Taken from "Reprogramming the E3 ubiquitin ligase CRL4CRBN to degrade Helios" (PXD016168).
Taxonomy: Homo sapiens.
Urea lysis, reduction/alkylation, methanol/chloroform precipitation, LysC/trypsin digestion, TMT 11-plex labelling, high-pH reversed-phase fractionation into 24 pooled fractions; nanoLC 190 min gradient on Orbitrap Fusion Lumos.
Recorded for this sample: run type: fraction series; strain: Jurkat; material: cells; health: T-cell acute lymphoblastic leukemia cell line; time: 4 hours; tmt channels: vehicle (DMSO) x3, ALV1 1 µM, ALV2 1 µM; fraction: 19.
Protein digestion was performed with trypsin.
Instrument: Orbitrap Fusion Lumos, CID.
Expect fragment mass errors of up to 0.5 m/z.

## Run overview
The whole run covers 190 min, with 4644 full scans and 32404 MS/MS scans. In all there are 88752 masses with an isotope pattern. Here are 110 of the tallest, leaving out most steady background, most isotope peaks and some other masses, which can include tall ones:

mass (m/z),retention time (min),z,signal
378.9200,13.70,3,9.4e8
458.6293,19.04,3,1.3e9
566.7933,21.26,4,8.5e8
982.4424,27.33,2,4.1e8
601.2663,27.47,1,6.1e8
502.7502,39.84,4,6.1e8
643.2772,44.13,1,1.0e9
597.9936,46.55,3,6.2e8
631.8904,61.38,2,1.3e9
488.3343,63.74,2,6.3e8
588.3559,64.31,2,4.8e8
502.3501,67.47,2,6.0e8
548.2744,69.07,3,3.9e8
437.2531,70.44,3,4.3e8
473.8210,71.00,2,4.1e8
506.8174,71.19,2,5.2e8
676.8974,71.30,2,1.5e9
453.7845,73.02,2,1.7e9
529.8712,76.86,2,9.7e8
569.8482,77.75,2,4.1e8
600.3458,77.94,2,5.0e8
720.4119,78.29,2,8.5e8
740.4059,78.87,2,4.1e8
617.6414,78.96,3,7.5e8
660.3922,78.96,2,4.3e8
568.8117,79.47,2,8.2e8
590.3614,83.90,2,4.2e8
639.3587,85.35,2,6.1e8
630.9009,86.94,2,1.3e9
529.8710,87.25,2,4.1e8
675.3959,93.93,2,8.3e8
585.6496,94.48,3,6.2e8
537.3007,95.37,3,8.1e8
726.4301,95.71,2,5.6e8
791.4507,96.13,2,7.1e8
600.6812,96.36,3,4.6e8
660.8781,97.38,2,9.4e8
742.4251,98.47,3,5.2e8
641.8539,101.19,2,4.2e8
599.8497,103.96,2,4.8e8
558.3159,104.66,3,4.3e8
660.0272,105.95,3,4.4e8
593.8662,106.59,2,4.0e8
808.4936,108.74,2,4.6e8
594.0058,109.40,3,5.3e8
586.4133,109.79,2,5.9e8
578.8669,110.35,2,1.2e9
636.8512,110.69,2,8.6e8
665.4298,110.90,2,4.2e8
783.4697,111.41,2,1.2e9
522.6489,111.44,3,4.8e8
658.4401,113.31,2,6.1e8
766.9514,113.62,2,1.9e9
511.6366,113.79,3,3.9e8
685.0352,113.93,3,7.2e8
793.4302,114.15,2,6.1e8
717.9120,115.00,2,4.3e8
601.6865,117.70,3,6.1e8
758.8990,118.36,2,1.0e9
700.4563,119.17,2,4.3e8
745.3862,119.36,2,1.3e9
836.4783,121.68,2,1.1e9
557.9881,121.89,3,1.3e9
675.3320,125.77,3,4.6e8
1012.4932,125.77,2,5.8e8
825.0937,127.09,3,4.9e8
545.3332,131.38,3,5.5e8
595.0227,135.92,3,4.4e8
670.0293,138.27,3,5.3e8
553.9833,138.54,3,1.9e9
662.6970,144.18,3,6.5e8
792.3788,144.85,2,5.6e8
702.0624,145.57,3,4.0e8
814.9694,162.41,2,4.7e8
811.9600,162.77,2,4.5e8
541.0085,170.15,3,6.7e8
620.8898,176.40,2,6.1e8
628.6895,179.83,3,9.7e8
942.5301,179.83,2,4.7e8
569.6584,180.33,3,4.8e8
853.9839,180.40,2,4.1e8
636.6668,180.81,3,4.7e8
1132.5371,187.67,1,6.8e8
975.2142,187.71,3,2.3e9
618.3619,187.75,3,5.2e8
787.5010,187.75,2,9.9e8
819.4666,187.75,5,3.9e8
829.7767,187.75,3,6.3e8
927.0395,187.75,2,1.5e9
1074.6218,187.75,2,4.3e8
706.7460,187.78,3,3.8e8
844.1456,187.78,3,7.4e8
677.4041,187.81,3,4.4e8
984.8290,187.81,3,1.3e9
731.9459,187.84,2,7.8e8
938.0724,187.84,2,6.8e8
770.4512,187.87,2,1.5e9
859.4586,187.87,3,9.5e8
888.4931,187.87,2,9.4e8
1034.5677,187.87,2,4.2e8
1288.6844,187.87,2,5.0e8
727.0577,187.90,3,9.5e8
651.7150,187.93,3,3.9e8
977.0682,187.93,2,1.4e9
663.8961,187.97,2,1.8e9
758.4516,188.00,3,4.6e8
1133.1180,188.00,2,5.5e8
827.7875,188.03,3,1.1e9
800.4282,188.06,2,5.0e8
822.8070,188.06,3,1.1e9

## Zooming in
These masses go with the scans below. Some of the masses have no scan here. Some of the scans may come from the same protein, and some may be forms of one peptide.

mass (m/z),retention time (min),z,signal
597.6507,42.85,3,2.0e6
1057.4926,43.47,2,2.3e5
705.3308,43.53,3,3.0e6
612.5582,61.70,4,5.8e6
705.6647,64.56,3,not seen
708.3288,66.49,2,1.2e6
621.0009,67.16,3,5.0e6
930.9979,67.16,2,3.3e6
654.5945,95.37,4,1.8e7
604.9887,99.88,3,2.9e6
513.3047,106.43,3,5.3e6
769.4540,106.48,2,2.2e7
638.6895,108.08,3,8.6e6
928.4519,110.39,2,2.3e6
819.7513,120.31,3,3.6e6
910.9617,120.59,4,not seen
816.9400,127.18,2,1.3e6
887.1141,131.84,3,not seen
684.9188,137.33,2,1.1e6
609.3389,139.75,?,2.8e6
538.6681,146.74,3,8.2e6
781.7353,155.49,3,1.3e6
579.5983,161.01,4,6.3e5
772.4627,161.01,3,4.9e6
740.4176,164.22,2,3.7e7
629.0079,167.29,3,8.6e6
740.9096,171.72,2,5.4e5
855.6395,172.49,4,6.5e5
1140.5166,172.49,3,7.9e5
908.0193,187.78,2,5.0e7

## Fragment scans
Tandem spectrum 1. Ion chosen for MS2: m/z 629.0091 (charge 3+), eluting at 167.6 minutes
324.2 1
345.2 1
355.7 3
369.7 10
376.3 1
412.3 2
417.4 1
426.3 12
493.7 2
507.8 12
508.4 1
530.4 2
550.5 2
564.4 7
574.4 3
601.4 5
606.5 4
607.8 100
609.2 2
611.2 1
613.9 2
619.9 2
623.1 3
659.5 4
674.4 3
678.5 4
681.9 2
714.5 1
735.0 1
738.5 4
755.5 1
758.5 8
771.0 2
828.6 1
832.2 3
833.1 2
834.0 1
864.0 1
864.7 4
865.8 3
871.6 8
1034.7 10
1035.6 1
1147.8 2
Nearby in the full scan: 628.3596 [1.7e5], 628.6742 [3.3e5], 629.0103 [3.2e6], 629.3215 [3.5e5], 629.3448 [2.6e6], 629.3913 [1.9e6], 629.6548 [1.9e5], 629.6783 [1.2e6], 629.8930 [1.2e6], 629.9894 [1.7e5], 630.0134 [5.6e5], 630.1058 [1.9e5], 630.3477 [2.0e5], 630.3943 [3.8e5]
Sequence: [TMT6plex]-NPC[Carbamidomethyl]HLYIVEILER (fairly high, 90%)
Peak labels: b4++ 369.7 | b5++ 426.3 | b6++ 507.8 | y4 530.4 | b7++ 564.4 | y9++ 574.4 | b3 601.4 | b8++ 613.9 | precursor-H2O+++ 623.1 | y5 659.5 | b9++ 678.5 | b4 738.5 | y6 758.5 | y7 871.6 | y8 1034.7 | y8 isotope 1035.6 | y9 1147.8

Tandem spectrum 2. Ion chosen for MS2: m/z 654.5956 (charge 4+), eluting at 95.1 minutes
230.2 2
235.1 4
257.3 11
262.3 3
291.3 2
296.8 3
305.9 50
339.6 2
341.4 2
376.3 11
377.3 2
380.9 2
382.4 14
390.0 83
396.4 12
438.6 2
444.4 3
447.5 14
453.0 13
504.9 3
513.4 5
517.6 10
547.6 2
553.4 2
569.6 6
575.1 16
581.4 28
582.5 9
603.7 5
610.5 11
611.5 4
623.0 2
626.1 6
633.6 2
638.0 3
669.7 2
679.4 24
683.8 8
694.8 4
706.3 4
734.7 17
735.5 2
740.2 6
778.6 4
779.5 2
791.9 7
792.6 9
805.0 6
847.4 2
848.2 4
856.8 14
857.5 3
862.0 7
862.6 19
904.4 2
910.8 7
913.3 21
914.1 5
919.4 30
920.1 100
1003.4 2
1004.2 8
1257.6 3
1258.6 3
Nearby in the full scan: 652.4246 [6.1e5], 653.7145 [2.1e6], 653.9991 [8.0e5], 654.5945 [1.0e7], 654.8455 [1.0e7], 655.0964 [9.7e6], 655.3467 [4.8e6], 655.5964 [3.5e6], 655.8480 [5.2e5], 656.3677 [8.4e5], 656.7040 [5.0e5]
Sequence: [TMT6plex]-TLHPLLEDGC[Carbamidomethyl]IEDDPAPHK[TMT6plex] (high, 99%)
Peak labels: y2++ 257.3 | y3++ 305.9 | y1 376.3 | y1 isotope 377.3 | y5++ 390.0 | b5++ 396.4 | b2 444.4 | y6++ 447.5 | b6++ 453.0 | y7++ 504.9 | y2 513.4 | b7++ 517.6 | a3 553.4 | b8++ 575.1 | b3 581.4 | b3 isotope 582.5 | y3 610.5 | y3 isotope 611.5 | y9++ 626.1 | y16+++ 679.4 | y11++ 734.7 | b11++ 740.2 | y5 778.6 | y5 isotope 779.5 | y12++ 791.9 | y13++ 856.8 | b13++ 862.0 | y14++ 913.3 | b14++ 919.4

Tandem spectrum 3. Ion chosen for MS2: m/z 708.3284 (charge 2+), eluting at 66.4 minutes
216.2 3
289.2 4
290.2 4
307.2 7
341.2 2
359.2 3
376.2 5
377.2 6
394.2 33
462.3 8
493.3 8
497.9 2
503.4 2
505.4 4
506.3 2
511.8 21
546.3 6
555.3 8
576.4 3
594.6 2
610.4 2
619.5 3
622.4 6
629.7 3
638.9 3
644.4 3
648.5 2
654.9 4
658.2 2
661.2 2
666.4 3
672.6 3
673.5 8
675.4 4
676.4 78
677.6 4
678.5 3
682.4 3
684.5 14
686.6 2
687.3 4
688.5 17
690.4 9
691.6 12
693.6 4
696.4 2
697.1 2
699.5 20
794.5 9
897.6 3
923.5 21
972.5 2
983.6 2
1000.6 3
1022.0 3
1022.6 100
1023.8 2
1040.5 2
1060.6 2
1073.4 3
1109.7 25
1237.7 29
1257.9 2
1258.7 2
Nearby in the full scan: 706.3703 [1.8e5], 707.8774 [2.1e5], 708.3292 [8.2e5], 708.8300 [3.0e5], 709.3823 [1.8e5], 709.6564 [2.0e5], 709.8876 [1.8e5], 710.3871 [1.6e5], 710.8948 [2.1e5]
Sequence: [TMT6plex]-IC[Carbamidomethyl]YQEVSQC[Carbamidomethyl] (high, 99%)
Peak labels: y2-H2O 289.2 | y2-NH3 290.2 | y2 307.2 | y3-H2O 376.2 | y3-NH3 377.2 | y3 394.2 | y4 493.3 | b2 503.4 | y5 622.4 | b3 666.4 | precursor-H2O++ 699.5 | b4 794.5 | b5 923.5 | b6 1022.6 | b6 isotope 1023.8 | y8 1073.4 | b7 1109.7 | b8 1237.7

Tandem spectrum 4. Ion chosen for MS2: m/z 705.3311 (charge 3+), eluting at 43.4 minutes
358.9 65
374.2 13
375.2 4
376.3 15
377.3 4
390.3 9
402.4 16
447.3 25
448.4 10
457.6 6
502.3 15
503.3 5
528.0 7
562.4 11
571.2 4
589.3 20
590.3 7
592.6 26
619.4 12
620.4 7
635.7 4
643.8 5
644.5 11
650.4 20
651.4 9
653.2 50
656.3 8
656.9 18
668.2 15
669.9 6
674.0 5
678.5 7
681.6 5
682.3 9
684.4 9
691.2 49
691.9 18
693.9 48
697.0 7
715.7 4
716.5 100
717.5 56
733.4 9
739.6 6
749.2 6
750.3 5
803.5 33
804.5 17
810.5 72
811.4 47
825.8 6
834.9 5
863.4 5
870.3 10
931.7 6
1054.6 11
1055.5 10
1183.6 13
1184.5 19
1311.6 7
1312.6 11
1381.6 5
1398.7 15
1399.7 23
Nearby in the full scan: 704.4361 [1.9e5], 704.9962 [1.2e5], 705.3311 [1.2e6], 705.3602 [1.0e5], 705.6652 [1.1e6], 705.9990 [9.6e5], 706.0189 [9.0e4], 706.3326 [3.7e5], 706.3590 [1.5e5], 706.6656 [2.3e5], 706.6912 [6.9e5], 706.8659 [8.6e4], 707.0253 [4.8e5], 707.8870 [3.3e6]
Sequence: [TMT6plex]-C[Carbamidomethyl]PYC[Carbamidomethyl]PM[Oxidation]EQSPGDAK[TMT6plex] (high, 99%)
Peak labels: y5++ 358.9 | y1 376.3 | y1 isotope 377.3 | b1 390.3 | y6++ 402.4 | y2 447.3 | y2 isotope 448.4 | y3 562.4 | b7++ 592.6 | y4 619.4 | b3 650.4 | b3 isotope 651.4 | y10++ 653.2 | b8++ 656.3 | y5 716.5 | y5 isotope 717.5 | y6 803.5 | y6 isotope 804.5 | b4 810.5 | b4 isotope 811.4 | b13++ 870.3 | y7 931.7 | b6 1054.6 | b7 1183.6 | b8 1311.6 | b9-NH3 1381.6 | b9 1398.7

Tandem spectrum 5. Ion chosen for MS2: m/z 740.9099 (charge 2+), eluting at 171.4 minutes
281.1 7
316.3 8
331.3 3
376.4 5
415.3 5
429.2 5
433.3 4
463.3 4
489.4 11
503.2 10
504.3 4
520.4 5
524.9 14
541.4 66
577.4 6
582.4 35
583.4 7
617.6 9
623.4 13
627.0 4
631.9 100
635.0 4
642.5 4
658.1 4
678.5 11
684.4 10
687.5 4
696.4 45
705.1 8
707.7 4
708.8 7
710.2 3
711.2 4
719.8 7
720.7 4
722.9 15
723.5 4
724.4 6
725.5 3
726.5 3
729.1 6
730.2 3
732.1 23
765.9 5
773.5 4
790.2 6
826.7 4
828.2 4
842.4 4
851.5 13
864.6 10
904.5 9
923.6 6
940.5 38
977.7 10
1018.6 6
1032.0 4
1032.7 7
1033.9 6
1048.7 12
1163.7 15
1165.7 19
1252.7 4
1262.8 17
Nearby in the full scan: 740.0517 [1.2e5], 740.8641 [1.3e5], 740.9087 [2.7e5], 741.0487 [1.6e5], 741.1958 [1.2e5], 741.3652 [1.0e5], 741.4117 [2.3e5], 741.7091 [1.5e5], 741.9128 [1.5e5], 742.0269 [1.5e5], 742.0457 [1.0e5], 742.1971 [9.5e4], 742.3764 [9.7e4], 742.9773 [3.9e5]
Sequence: [TMT6plex]-TPLPPELADVQ[Deamidated]A (high, 99%)
Peak labels: b1 331.3 | y4-H2O 415.3 | y4 433.3 | y5 504.3 | b3 541.4 | precursor-H2O++ 732.1 | b6 864.6 | y9 940.5 | b7 977.7 | b8 1048.7 | b9 1163.7 | b10 1262.8

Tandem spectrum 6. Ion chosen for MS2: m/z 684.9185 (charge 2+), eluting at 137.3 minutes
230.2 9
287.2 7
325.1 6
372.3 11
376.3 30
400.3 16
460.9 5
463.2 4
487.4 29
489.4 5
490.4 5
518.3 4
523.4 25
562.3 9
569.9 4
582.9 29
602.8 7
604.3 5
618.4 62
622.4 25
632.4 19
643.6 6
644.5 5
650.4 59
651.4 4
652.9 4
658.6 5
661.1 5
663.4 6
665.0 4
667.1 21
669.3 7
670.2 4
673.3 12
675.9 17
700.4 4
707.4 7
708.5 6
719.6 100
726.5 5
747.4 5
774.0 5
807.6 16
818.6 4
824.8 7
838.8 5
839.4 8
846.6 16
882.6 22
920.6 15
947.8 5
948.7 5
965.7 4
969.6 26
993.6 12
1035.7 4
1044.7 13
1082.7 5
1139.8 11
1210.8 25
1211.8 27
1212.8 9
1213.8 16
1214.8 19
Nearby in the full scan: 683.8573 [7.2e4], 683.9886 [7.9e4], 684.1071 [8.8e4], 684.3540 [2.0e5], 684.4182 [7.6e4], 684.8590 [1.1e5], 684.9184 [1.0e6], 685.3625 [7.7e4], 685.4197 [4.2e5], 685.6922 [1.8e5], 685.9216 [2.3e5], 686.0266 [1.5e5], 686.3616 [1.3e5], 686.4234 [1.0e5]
Sequence: [TMT6plex]-GLSYPVFK[TMT6plex] (high, 99%)
Peak labels: b1 287.2 | a2 372.3 | y1 376.3 | b2 400.3 | b3 487.4 | y2 523.4 | y3 622.4 | b4-H2O 632.4 | b4 650.4 | b4 isotope 651.4 | precursor-H2O++ 675.9 | y4 719.6 | b5 747.4 | a6 818.6 | b6 846.6 | y5 882.6 | a7 965.7 | y6 969.6 | b7 993.6 | y7 1082.7

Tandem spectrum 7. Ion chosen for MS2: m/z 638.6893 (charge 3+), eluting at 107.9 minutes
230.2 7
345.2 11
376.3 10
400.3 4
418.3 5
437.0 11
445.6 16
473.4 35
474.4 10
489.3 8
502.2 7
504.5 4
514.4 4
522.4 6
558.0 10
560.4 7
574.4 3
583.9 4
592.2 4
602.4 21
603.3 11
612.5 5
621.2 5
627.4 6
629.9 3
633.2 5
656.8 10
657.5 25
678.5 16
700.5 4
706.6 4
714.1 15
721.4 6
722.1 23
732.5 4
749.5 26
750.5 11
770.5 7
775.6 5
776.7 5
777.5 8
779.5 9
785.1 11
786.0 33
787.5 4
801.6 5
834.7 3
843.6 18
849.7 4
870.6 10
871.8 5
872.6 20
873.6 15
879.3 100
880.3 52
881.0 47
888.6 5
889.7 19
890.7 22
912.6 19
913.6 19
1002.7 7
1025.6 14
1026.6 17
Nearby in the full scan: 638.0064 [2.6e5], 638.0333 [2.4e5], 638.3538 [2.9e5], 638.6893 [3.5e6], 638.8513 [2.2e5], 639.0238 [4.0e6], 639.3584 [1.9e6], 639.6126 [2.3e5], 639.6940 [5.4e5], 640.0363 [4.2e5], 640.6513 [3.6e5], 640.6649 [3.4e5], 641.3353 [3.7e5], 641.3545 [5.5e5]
Sequence: [TMT6plex]-DQEFYIPYRPK[TMT6plex] (high, 99%)
Peak labels: b1 345.2 | y1 376.3 | y5++ 445.6 | y2 or b2 473.4 | y6++ 502.2 | b6-H2O++ 504.5 | b3 602.4 | b3 isotope 603.3 | y3-NH3 612.5 | y8++ 656.8 | b4-NH3 732.5 | b4 749.5 | b4 isotope 750.5 | y4-NH3 775.6 | y5-NH3 872.6 | y5 889.7 | b5 912.6 | y6 1002.7 | b6 1025.6

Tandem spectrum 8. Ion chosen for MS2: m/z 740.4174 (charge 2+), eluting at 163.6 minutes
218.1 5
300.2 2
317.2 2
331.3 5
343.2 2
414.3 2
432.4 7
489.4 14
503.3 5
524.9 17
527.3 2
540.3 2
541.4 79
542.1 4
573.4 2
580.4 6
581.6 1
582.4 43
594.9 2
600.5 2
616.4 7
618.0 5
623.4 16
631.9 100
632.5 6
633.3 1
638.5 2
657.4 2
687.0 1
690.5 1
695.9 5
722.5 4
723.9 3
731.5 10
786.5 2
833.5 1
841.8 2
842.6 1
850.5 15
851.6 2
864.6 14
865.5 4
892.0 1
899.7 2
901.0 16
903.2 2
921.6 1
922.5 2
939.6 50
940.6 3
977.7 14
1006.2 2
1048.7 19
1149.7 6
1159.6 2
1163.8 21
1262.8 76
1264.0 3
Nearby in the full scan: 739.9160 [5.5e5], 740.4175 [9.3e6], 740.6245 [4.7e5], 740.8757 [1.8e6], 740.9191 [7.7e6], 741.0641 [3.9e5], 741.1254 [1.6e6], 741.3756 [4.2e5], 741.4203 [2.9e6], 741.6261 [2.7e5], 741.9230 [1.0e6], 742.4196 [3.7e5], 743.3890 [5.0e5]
Compared with scan 5, the neutral mass is about 0.98 Da lighter. The peaks in common include that scan's b1, b3, b6, b7, b8, b9 and b10.
Sequence: [TMT6plex]-TPLPPELADVQA (high, 99%)
Peak labels: y2 218.1 | b1 331.3 | y4 432.4 | y5 503.3 | b3 541.4 | y6 616.4 | b4 638.5 | precursor-H2O++ 731.5 | b6 864.6 | b6 isotope 865.5 | y9 939.6 | y9 isotope 940.6 | b7 977.7 | b8 1048.7 | y11 1149.7 | b9 1163.8 | b10 1262.8 | b10 isotope 1264.0

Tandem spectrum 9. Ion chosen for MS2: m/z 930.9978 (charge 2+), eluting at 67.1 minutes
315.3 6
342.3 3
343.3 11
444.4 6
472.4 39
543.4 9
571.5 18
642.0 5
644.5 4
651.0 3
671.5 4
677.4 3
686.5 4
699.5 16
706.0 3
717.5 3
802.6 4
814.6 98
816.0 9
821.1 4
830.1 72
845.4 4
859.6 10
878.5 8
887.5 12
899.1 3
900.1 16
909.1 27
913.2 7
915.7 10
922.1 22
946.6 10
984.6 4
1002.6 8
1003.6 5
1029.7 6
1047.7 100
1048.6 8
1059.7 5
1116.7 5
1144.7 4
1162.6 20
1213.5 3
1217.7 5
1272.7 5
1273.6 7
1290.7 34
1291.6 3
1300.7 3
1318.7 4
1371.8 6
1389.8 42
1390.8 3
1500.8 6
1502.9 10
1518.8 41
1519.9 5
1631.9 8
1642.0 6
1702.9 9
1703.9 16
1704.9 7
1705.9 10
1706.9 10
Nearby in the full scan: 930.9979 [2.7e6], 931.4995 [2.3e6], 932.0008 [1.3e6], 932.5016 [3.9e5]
Sequence: [TMT6plex]-IEVQDTSGGTTALRPS (high, 99%)
Peak labels: a1 315.3 | y3-NH3 342.3 | b1 343.3 | a2 444.4 | y4 or b2 472.4 | y5 or a3 543.4 | b3 571.5 | y6 644.5 | a4 671.5 | b4 699.5 | y8 802.6 | b5 814.6 | b14++ 830.1 | y9 859.6 | b15++ 878.5 | a6 887.5 | b6 915.7 | precursor-H2O++ 922.1 | y10 946.6 | b7-H2O 984.6 | b7 1002.6 | b7 isotope 1003.6 | y11-H2O 1029.7 | y11 1047.7 | y11 isotope 1048.6 | b8 1059.7 | b9 1116.7 | y12-H2O 1144.7 | y12 1162.6 | b10 1217.7 | y13-H2O 1272.7 | y13-NH3 1273.6 | y13 1290.7 | y13 isotope 1291.6 | b11-H2O 1300.7 | b11 1318.7 | y14 1389.8 | y14 isotope 1390.8 | y15-H2O 1500.8 | b13 1502.9 | y15 1518.8 | y15 isotope 1519.9 | b14-NH3 1642.0

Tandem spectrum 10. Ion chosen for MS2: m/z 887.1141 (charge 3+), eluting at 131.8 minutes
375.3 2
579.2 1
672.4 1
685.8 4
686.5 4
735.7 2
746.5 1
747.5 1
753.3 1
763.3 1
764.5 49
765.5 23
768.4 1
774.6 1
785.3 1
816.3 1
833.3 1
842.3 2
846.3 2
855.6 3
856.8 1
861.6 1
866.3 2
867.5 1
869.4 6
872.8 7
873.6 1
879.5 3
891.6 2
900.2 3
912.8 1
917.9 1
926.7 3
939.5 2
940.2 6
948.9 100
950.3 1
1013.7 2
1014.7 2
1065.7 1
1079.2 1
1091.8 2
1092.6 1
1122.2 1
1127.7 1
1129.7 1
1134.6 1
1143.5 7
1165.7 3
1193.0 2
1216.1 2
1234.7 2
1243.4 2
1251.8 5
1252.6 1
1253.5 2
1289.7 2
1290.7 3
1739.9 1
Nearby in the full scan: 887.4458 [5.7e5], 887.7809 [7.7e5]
Sequence: [TMT6plex]-TFTSSFLNSRPTPDDPYEVTR (high, 99%)
Peak labels: b10++ 685.8 | y6 764.5 | y6 isotope 765.5 | y7 879.5 | b15++ 948.9 | b18++ 1143.5 | b19++ 1193.0 | y11 1289.7

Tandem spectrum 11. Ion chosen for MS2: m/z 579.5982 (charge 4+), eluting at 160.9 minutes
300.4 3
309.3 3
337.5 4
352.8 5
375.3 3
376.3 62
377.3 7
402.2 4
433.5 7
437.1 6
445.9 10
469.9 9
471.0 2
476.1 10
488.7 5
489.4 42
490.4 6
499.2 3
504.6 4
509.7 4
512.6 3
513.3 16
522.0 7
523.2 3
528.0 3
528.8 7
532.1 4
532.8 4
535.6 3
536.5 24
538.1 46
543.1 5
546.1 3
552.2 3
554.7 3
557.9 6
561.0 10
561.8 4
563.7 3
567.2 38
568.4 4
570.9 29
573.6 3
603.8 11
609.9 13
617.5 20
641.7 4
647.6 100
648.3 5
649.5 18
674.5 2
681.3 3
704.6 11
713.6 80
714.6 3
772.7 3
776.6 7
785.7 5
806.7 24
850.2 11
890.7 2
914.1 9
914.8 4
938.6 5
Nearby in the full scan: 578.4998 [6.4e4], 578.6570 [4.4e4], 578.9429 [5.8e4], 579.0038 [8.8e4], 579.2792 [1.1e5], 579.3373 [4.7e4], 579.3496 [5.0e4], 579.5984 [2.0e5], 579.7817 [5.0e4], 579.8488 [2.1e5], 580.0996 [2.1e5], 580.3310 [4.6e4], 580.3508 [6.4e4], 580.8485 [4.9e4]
Sequence: [TMT6plex]-K[TMT6plex]GISLNPEQWSQLK[TMT6plex] (high, 99%)
Peak labels: y1 376.3 | y1 isotope 377.3 | y5++ 445.9 | y2 489.4 | y2 isotope 490.4 | b6++ 536.5 | y3 617.5 | b8++ 649.5 | y4 704.6 | b9++ 713.6 | b10++ 806.7 | b11++ 850.2 | y5 890.7 | b12++ 914.1

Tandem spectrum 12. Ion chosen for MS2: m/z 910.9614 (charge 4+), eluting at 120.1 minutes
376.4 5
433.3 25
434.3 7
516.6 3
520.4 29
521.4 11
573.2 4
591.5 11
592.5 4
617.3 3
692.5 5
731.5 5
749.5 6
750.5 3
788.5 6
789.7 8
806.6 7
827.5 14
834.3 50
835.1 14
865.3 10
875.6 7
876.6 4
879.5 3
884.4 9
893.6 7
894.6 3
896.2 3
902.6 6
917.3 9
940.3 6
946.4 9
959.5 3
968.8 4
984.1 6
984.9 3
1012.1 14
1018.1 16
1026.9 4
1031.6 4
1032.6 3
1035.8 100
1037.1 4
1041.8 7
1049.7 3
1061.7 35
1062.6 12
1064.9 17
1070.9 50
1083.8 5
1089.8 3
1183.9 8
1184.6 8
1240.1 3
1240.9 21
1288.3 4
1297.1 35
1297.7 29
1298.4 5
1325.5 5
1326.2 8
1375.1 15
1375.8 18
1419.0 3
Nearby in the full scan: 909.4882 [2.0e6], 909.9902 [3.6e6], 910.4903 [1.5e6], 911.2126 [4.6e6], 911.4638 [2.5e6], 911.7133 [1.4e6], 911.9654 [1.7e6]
Sequence: [TMT6plex]-AGDSEQTLQNHQQPN[Deamidated]GGEPFLIGVSGGTASGK[TMT6plex] (low, 45%) or [TMT6plex]-AGDSEQTLQN[Deamidated]HQQPNGGEPFLIGVSGGTASGK[TMT6plex] (very low, 10%) or [TMT6plex]-AGDSEQTLQNHQQ[Deamidated]PNGGEPFLIGVSGGTASGK[TMT6plex] (very low, 10%) or [TMT6plex]-AGDSEQTLQNHQ[Deamidated]QPNGGEPFLIGVSGGTASGK[TMT6plex] (very low, 10%)
Peak labels, taking the likeliest candidate: y1 376.4 | y2 433.3 | y2 isotope 434.3 | y3 520.4 | y3 isotope 521.4 | y4 591.5 | y4 isotope 592.5 | y5 692.5 | y6-H2O 731.5 | y6 749.5 | y6 isotope 750.5 | y7-H2O 788.5 | y7 806.6 | b13++ 834.3 | y8-H2O 875.6 | y8 893.6 | y8 isotope 894.6 | y10 1049.7 | b18++ 1061.7 | b20++ 1183.9 | y22++ 1184.6 | b21++ 1240.1 | b22++ 1297.1 | b24++ 1375.1

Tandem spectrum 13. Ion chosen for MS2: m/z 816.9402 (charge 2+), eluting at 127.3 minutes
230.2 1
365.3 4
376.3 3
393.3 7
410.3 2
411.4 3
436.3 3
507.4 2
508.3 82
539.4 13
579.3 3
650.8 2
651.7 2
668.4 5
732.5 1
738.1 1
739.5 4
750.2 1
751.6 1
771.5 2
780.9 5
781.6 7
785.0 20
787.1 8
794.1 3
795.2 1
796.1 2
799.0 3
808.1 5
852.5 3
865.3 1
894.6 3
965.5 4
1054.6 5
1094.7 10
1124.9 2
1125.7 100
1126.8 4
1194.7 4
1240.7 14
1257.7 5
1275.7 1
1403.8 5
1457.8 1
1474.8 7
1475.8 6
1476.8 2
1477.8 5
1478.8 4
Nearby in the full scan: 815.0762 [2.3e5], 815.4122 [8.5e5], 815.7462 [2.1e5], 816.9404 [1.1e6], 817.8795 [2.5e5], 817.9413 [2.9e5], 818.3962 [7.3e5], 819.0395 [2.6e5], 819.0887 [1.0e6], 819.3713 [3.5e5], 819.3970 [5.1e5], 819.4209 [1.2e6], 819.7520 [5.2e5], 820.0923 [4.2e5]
Sequence: [TMT6plex]-YN[Deamidated]AC[Carbamidomethyl]ILEYK[TMT6plex] (high, 98%)
Peak labels: a1 365.3 | y1 376.3 | b1 393.3 | b2 508.3 | y2 539.4 | b3 579.3 | y3 668.4 | b4 739.5 | y4 781.6 | precursor-H2O++ 808.1 | b5 852.5 | y5 894.6 | b6 965.5 | y6 1054.6 | b7 1094.7 | y7 1125.7 | y7 isotope 1126.8 | y8 1240.7 | b8 1257.7

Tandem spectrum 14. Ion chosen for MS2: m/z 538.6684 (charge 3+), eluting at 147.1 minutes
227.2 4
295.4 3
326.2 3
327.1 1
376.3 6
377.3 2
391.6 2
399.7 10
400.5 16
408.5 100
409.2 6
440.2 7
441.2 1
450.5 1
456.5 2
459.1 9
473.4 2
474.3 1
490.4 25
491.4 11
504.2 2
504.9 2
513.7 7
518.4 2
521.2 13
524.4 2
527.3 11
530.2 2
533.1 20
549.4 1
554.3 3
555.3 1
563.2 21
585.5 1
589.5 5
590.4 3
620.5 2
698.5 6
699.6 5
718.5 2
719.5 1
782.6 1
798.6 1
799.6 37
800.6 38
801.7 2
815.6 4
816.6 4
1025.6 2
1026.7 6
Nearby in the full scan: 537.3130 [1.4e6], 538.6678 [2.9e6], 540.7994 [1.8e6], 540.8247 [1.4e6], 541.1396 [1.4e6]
Sequence: [TMT6plex]-IEILTPEVNK[TMT6plex] (high, 99%)
Peak labels: y3++ 295.4 | y1 376.3 | b5++ 400.5 | y5++ 408.5 | y6++ 459.1 | y2 490.4 | y2 isotope 491.4 | precursor-H2O+++ 533.1 | b8++ or y8-H2O++ 563.2 | y3 589.5 | b4 698.5 | y4 718.5 | y4 isotope 719.5 | b5 799.6 | y5 815.6 | b7 1025.6

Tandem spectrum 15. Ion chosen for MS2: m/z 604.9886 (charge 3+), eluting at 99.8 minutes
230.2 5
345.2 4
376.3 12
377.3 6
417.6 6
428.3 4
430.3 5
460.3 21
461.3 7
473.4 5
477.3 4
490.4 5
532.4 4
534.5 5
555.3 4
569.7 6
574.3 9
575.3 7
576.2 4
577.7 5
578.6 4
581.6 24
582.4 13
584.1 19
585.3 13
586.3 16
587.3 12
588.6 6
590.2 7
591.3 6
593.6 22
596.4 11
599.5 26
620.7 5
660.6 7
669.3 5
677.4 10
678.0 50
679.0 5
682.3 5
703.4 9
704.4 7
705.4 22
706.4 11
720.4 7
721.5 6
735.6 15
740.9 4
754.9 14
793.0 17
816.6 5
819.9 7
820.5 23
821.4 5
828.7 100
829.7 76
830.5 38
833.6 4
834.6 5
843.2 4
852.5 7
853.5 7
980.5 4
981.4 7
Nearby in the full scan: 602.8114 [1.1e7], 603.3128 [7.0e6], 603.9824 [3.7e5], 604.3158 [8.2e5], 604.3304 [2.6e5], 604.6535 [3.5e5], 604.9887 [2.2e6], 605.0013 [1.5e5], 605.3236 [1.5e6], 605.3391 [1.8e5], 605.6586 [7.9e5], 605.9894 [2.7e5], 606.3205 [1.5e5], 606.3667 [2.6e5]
Sequence: [TMT6plex]-DDNMFQIGK[TMT6plex]MR (high, 99%)
Peak labels: b1 345.2 | b2 460.3 | b2 isotope 461.3 | b3 574.3 | y8++ 620.7 | y9++ or a4 677.4 | y4-NH3 703.4 | b4 705.4 | b4 isotope 706.4 | y4 720.4 | b9++ 754.9 | y5 833.6 | b5 852.5 | b6 980.5

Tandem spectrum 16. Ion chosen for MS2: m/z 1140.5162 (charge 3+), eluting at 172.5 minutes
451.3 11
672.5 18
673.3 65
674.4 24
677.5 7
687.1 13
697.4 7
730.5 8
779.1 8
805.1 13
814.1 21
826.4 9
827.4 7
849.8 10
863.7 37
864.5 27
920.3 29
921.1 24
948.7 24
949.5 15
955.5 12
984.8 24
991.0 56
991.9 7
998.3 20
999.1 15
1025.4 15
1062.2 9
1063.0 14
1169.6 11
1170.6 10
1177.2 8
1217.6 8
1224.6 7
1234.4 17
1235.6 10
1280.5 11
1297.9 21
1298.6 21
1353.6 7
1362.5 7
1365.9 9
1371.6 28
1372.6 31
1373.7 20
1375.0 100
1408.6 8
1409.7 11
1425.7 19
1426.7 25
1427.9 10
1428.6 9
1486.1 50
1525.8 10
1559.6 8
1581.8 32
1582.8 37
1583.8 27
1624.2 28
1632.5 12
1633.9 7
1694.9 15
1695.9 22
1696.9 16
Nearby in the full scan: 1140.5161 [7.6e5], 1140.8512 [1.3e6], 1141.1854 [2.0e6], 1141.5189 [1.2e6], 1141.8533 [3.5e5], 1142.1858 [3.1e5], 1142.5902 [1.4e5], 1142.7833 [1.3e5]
Sequence: [TMT6plex]-PC[Carbamidomethyl]ADGPC[Carbamidomethyl]C[Carbamidomethyl]SHPSAVLGVQQTLEEMDFER (high, 99%)
Peak labels: y3 451.3 | b4 673.3 | b4 isotope 674.4 | y5 697.4 | b5 730.5 | b13++ 814.1 | y6 826.4 | b14++ 863.7 | b15++ 920.3 | b16++ 948.7 | y7 955.5 | b17++ 998.3 | y18++ 1025.4 | b18++ 1062.2 | y9 1169.6 | y9 isotope 1170.6 | b9 1234.4 | b9 isotope 1235.6 | b22++ 1297.9 | b23++ 1362.5 | b10 1371.6 | b10 isotope 1372.6 | y11-NH3 1408.6 | y11 1425.7 | y13 1581.8 | y13 isotope 1582.8 | y14 1694.9

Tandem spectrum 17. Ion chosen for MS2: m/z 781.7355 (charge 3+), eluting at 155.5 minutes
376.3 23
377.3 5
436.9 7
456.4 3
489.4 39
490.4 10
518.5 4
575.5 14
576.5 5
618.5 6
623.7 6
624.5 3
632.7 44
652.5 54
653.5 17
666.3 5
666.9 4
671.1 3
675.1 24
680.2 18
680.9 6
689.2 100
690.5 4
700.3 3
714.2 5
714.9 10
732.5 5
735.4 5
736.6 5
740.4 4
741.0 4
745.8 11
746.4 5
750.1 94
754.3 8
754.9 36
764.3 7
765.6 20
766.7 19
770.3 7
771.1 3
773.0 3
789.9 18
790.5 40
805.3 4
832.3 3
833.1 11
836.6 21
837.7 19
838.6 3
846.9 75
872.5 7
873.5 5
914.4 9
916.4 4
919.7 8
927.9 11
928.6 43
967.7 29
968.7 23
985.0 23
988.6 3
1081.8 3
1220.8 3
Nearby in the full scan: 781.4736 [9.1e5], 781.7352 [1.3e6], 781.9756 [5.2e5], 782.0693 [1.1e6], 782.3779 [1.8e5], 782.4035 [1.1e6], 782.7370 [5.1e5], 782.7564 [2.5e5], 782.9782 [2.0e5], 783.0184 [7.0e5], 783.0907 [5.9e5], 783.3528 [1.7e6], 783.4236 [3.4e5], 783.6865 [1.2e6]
Sequence: [TMT6plex]-TEC[Carbamidomethyl]N[Deamidated]HYNNIMALYLK[TMT6plex] (fairly high, 95%)
Peak labels: y1 376.3 | y1 isotope 377.3 | y2 489.4 | y2 isotope 490.4 | b7++ 575.5 | b8++ 632.7 | y3 652.5 | y3 isotope 653.5 | b9++ 689.2 | b4 735.4 | y10++ 736.6 | b10++ 754.3 | y4 765.6 | b11++ 789.9 | y5 836.6 | b12++ 846.9 | b5 872.5 | b5 isotope 873.5 | b13++ 927.9 | y6 967.7 | y6 isotope 968.7

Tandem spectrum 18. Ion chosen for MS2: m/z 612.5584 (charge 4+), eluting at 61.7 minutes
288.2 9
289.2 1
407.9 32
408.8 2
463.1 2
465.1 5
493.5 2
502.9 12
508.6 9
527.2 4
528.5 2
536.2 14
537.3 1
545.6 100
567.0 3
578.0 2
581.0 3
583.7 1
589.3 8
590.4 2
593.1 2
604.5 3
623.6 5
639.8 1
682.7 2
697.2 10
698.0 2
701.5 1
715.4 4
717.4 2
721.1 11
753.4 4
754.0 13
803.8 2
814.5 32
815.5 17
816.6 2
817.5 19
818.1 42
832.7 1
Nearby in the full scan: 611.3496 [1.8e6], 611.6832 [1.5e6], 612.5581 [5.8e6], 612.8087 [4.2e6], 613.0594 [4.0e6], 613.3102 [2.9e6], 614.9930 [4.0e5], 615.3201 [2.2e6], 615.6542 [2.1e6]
Sequence: [TMT6plex]-DGQPAHC[Carbamidomethyl]HLFLQPQGEDLR (high, 99%)
Peak labels: y2 288.2 | y7++ 407.9 | b10+++ 465.1 | b11+++ 502.9 | b12+++ 545.6 | b8++ 567.0 | y5 589.3 | y5 isotope 590.4 | b9++ 623.6 | b10++ 697.2 | b17+++ 721.1 | b11++ 753.4 | y7 814.5 | y7 isotope 815.5 | b12++ or b6-H2O 817.5

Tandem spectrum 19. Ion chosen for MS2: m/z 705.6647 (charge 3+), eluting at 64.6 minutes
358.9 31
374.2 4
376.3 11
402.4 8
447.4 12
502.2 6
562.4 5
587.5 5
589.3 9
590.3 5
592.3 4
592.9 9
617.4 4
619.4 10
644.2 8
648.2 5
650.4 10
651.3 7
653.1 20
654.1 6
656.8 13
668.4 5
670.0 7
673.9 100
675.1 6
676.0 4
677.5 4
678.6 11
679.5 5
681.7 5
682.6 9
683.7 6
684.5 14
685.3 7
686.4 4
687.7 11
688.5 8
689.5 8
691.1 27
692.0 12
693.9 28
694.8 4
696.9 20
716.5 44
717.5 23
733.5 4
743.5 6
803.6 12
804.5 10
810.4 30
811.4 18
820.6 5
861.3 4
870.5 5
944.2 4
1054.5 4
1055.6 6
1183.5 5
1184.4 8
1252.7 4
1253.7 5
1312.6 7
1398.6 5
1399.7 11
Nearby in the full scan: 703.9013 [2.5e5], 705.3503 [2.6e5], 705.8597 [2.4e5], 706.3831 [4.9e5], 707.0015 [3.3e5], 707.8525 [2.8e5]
Sequence: [TMT6plex]-C[Carbamidomethyl]PYC[Carbamidomethyl]PM[Oxidation]EQSPGDAK[TMT6plex] as its M+1 isotope (fairly high, 95%)
Peak labels: y5++ 358.9 | y1 376.3 | y6++ 402.4 | y2 447.4 | y3 562.4 | b7++ 592.3 | y4 619.4 | b3 650.4 | y10++ 653.1 | b8++ 656.8 | b9-H2O++ 691.1 | y5 716.5 | y5 isotope 717.5 | y6 803.6 | b4 810.4 | b4 isotope 811.4 | b6 1054.5 | b7 1183.5 | b9 1398.6

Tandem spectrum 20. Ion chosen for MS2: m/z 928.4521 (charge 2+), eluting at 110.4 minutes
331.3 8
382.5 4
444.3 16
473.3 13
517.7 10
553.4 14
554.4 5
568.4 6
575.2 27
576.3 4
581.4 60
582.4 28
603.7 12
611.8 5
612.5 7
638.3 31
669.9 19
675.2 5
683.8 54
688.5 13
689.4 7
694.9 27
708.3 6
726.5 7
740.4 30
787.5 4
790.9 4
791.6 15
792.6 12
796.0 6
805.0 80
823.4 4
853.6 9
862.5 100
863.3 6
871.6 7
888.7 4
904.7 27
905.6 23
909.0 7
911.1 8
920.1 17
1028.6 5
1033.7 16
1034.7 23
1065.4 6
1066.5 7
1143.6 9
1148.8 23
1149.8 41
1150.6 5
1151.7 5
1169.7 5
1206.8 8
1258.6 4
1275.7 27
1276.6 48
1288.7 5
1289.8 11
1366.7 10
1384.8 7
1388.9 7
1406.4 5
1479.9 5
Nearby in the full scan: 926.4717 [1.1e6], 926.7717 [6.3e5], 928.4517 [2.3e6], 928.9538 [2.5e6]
Sequence: [TMT6plex]-TLHPLLEDGC[Carbamidomethyl]IEDD (high, 99%)
Peak labels: b1 331.3 | b2 444.3 | y4-H2O 473.3 | a3 553.4 | b3 581.4 | b3 isotope 582.4 | b9++ 603.7 | b10++ 683.8 | y6 708.3 | b5 791.6 | y7 823.4 | b6 904.7 | b7 1033.7 | y9 1065.4 | b8 1148.8 | y11 1275.7

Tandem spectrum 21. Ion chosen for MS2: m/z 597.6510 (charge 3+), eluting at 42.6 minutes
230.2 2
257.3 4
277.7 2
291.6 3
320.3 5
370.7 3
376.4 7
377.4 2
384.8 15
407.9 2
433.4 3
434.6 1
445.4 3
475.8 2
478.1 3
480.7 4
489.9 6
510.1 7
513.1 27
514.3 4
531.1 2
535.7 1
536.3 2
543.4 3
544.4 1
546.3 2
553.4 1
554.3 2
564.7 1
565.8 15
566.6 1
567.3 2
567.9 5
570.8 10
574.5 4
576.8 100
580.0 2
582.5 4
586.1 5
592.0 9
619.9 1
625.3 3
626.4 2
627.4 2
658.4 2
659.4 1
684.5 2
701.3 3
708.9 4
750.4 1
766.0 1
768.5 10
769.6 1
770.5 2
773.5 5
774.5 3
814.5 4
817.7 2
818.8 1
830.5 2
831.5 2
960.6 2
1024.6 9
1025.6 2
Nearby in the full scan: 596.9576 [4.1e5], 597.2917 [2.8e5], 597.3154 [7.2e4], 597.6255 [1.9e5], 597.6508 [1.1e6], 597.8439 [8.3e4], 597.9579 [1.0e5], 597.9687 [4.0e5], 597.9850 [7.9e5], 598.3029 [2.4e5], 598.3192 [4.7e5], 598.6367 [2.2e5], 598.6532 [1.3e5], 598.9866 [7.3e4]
Sequence: [TMT6plex]-VVDDDGM[Oxidation]TSLHK[TMT6plex] (high, 99%)
Peak labels: y2++ 257.3 | y1 376.4 | y1 isotope 377.4 | y2 513.1 | b3 543.4 | precursor-H2O+++ 592.0 | b4 658.4 | b5 773.5 | y5 814.5 | b6 830.5 | b6 isotope 831.5

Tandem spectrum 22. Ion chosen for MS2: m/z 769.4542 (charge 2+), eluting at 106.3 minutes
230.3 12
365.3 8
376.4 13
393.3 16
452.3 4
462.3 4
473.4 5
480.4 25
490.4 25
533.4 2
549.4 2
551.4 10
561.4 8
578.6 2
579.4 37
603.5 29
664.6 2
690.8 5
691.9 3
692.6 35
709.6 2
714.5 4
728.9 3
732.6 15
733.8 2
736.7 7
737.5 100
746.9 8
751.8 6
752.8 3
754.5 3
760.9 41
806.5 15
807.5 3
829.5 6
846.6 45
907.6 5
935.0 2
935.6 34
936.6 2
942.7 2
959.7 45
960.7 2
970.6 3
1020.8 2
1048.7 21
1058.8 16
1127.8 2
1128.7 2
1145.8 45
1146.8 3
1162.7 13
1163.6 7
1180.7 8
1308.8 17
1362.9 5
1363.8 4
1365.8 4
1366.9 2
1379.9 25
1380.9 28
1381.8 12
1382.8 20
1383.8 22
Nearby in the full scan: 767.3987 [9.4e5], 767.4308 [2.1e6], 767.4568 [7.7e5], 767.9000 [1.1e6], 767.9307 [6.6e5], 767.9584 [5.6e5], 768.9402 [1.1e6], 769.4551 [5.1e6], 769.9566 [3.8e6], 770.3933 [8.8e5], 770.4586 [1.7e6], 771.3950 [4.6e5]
Sequence: [TMT6plex]-YSVINEINK[TMT6plex] (high, 99%)
Peak labels: a1 365.3 | y1 376.4 | b1 393.3 | a2 452.3 | b2-H2O 462.3 | y2-NH3 473.4 | b2 480.4 | y2 490.4 | a3 551.4 | b3-H2O 561.4 | b3 579.4 | y3 603.5 | a4 664.6 | b4 692.6 | y4-H2O 714.5 | y4 732.6 | y4 isotope 733.8 | precursor-H2O++ 760.9 | b5 806.5 | b5 isotope 807.5 | y5-NH3 829.5 | y5 846.6 | a6 907.6 | b6 935.6 | b6 isotope 936.6 | y6-NH3 942.7 | y6 959.7 | y6 isotope 960.7 | a7 1020.8 | b7 1048.7 | y7 1058.8 | y8-H2O 1127.8 | y8 1145.8 | y8 isotope 1146.8 | b8 1162.7 | b8 isotope 1163.6

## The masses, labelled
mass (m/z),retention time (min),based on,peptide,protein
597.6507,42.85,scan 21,[TMT6plex]-VVDDDGM[Oxidation]TSLHK[TMT6plex],ANKRD39
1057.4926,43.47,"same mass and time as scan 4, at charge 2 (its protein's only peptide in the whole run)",[TMT6plex]-C[Carbamidomethyl]PYC[Carbamidomethyl]PM[Oxidation]EQSPGDAK[TMT6plex],RMND5A (rests on one peptide)
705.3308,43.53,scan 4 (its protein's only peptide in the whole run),[TMT6plex]-C[Carbamidomethyl]PYC[Carbamidomethyl]PM[Oxidation]EQSPGDAK[TMT6plex],RMND5A (rests on one peptide)
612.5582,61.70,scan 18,[TMT6plex]-DGQPAHC[Carbamidomethyl]HLFLQPQGEDLR,RECQL4
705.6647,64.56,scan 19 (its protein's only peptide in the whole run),[TMT6plex]-C[Carbamidomethyl]PYC[Carbamidomethyl]PM[Oxidation]EQSPGDAK[TMT6plex] as its M+1 isotope,RMND5A (rests on one peptide)
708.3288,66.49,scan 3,[TMT6plex]-IC[Carbamidomethyl]YQEVSQC[Carbamidomethyl],DDB1
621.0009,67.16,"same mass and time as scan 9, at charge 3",[TMT6plex]-IEVQDTSGGTTALRPS,DDB1
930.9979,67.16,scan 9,[TMT6plex]-IEVQDTSGGTTALRPS,DDB1
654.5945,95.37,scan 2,[TMT6plex]-TLHPLLEDGC[Carbamidomethyl]IEDDPAPHK[TMT6plex],RNF213
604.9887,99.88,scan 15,[TMT6plex]-DDNMFQIGK[TMT6plex]MR,SUB1
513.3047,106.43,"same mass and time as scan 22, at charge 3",[TMT6plex]-YSVINEINK[TMT6plex],RNF213
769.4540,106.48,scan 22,[TMT6plex]-YSVINEINK[TMT6plex],RNF213
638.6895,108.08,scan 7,[TMT6plex]-DQEFYIPYRPK[TMT6plex],DDX54
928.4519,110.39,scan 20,[TMT6plex]-TLHPLLEDGC[Carbamidomethyl]IEDD,RNF213
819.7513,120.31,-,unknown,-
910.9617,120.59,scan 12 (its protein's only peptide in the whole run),[TMT6plex]-AGDSEQTLQNHQQPN[Deamidated]GGEPFLIGVSGGTASGK[TMT6plex] (only a guess),"UCK2, if the peptide is right (rests on one peptide)"
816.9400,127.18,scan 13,[TMT6plex]-YN[Deamidated]AC[Carbamidomethyl]ILEYK[TMT6plex],DDB1
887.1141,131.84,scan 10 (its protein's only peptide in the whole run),[TMT6plex]-TFTSSFLNSRPTPDDPYEVTR,ACY3 (rests on one peptide)
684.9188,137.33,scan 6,[TMT6plex]-GLSYPVFK[TMT6plex],DDX54
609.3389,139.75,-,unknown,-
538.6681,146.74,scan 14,[TMT6plex]-IEILTPEVNK[TMT6plex],PRPF18
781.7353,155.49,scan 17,[TMT6plex]-TEC[Carbamidomethyl]N[Deamidated]HYNNIMALYLK[TMT6plex],DDB1
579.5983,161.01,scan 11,[TMT6plex]-K[TMT6plex]GISLNPEQWSQLK[TMT6plex],SUB1
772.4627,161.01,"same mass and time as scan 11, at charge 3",[TMT6plex]-K[TMT6plex]GISLNPEQWSQLK[TMT6plex],SUB1
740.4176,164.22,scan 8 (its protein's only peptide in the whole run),[TMT6plex]-TPLPPELADVQA,ZNF706 (rests on one peptide)
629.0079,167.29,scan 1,[TMT6plex]-NPC[Carbamidomethyl]HLYIVEILER,RNF213
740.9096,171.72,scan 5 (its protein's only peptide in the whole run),[TMT6plex]-TPLPPELADVQ[Deamidated]A,ZNF706 (rests on one peptide)
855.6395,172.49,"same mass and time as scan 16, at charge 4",[TMT6plex]-PC[Carbamidomethyl]ADGPC[Carbamidomethyl]C[Carbamidomethyl]SHPSAVLGVQQTLEEMDFER,ANKRD39
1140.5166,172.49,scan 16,[TMT6plex]-PC[Carbamidomethyl]ADGPC[Carbamidomethyl]C[Carbamidomethyl]SHPSAVLGVQQTLEEMDFER,ANKRD39
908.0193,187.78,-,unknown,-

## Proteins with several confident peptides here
- Scans 1, 2, 20 and 22: 4 peptides of E3 ubiquitin-protein ligase RNF213 (RNF213, Q63HN8). These scans cover residues 2090-2102, 2859-2877 and 3396-3404 of its 5207 residues.
- Scans 3, 9, 13 and 17: 4 peptides of DNA damage-binding protein 1 (DDB1, Q16531). These scans cover residues 84-92, 724-732, 740-755 and 901-915 of its 1140 residues.
- Scans 6 and 7: 2 peptides of ATP-dependent RNA helicase DDX54 (DDX54, Q8TDD1). These scans cover residues 102-109 and 677-687 of its 881 residues.
- Scans 11 and 15: 2 peptides of Activated RNA polymerase II transcriptional coactivator p15 (SUB1, P53999). These scans cover residues 60-70 and 101-114 of its 127 residues.
- Scans 16 and 21: 2 peptides of Ankyrin repeat domain-containing protein 39 (ANKRD39, Q53RE8). These scans cover residues 6-33 and 125-136 of its 183 residues.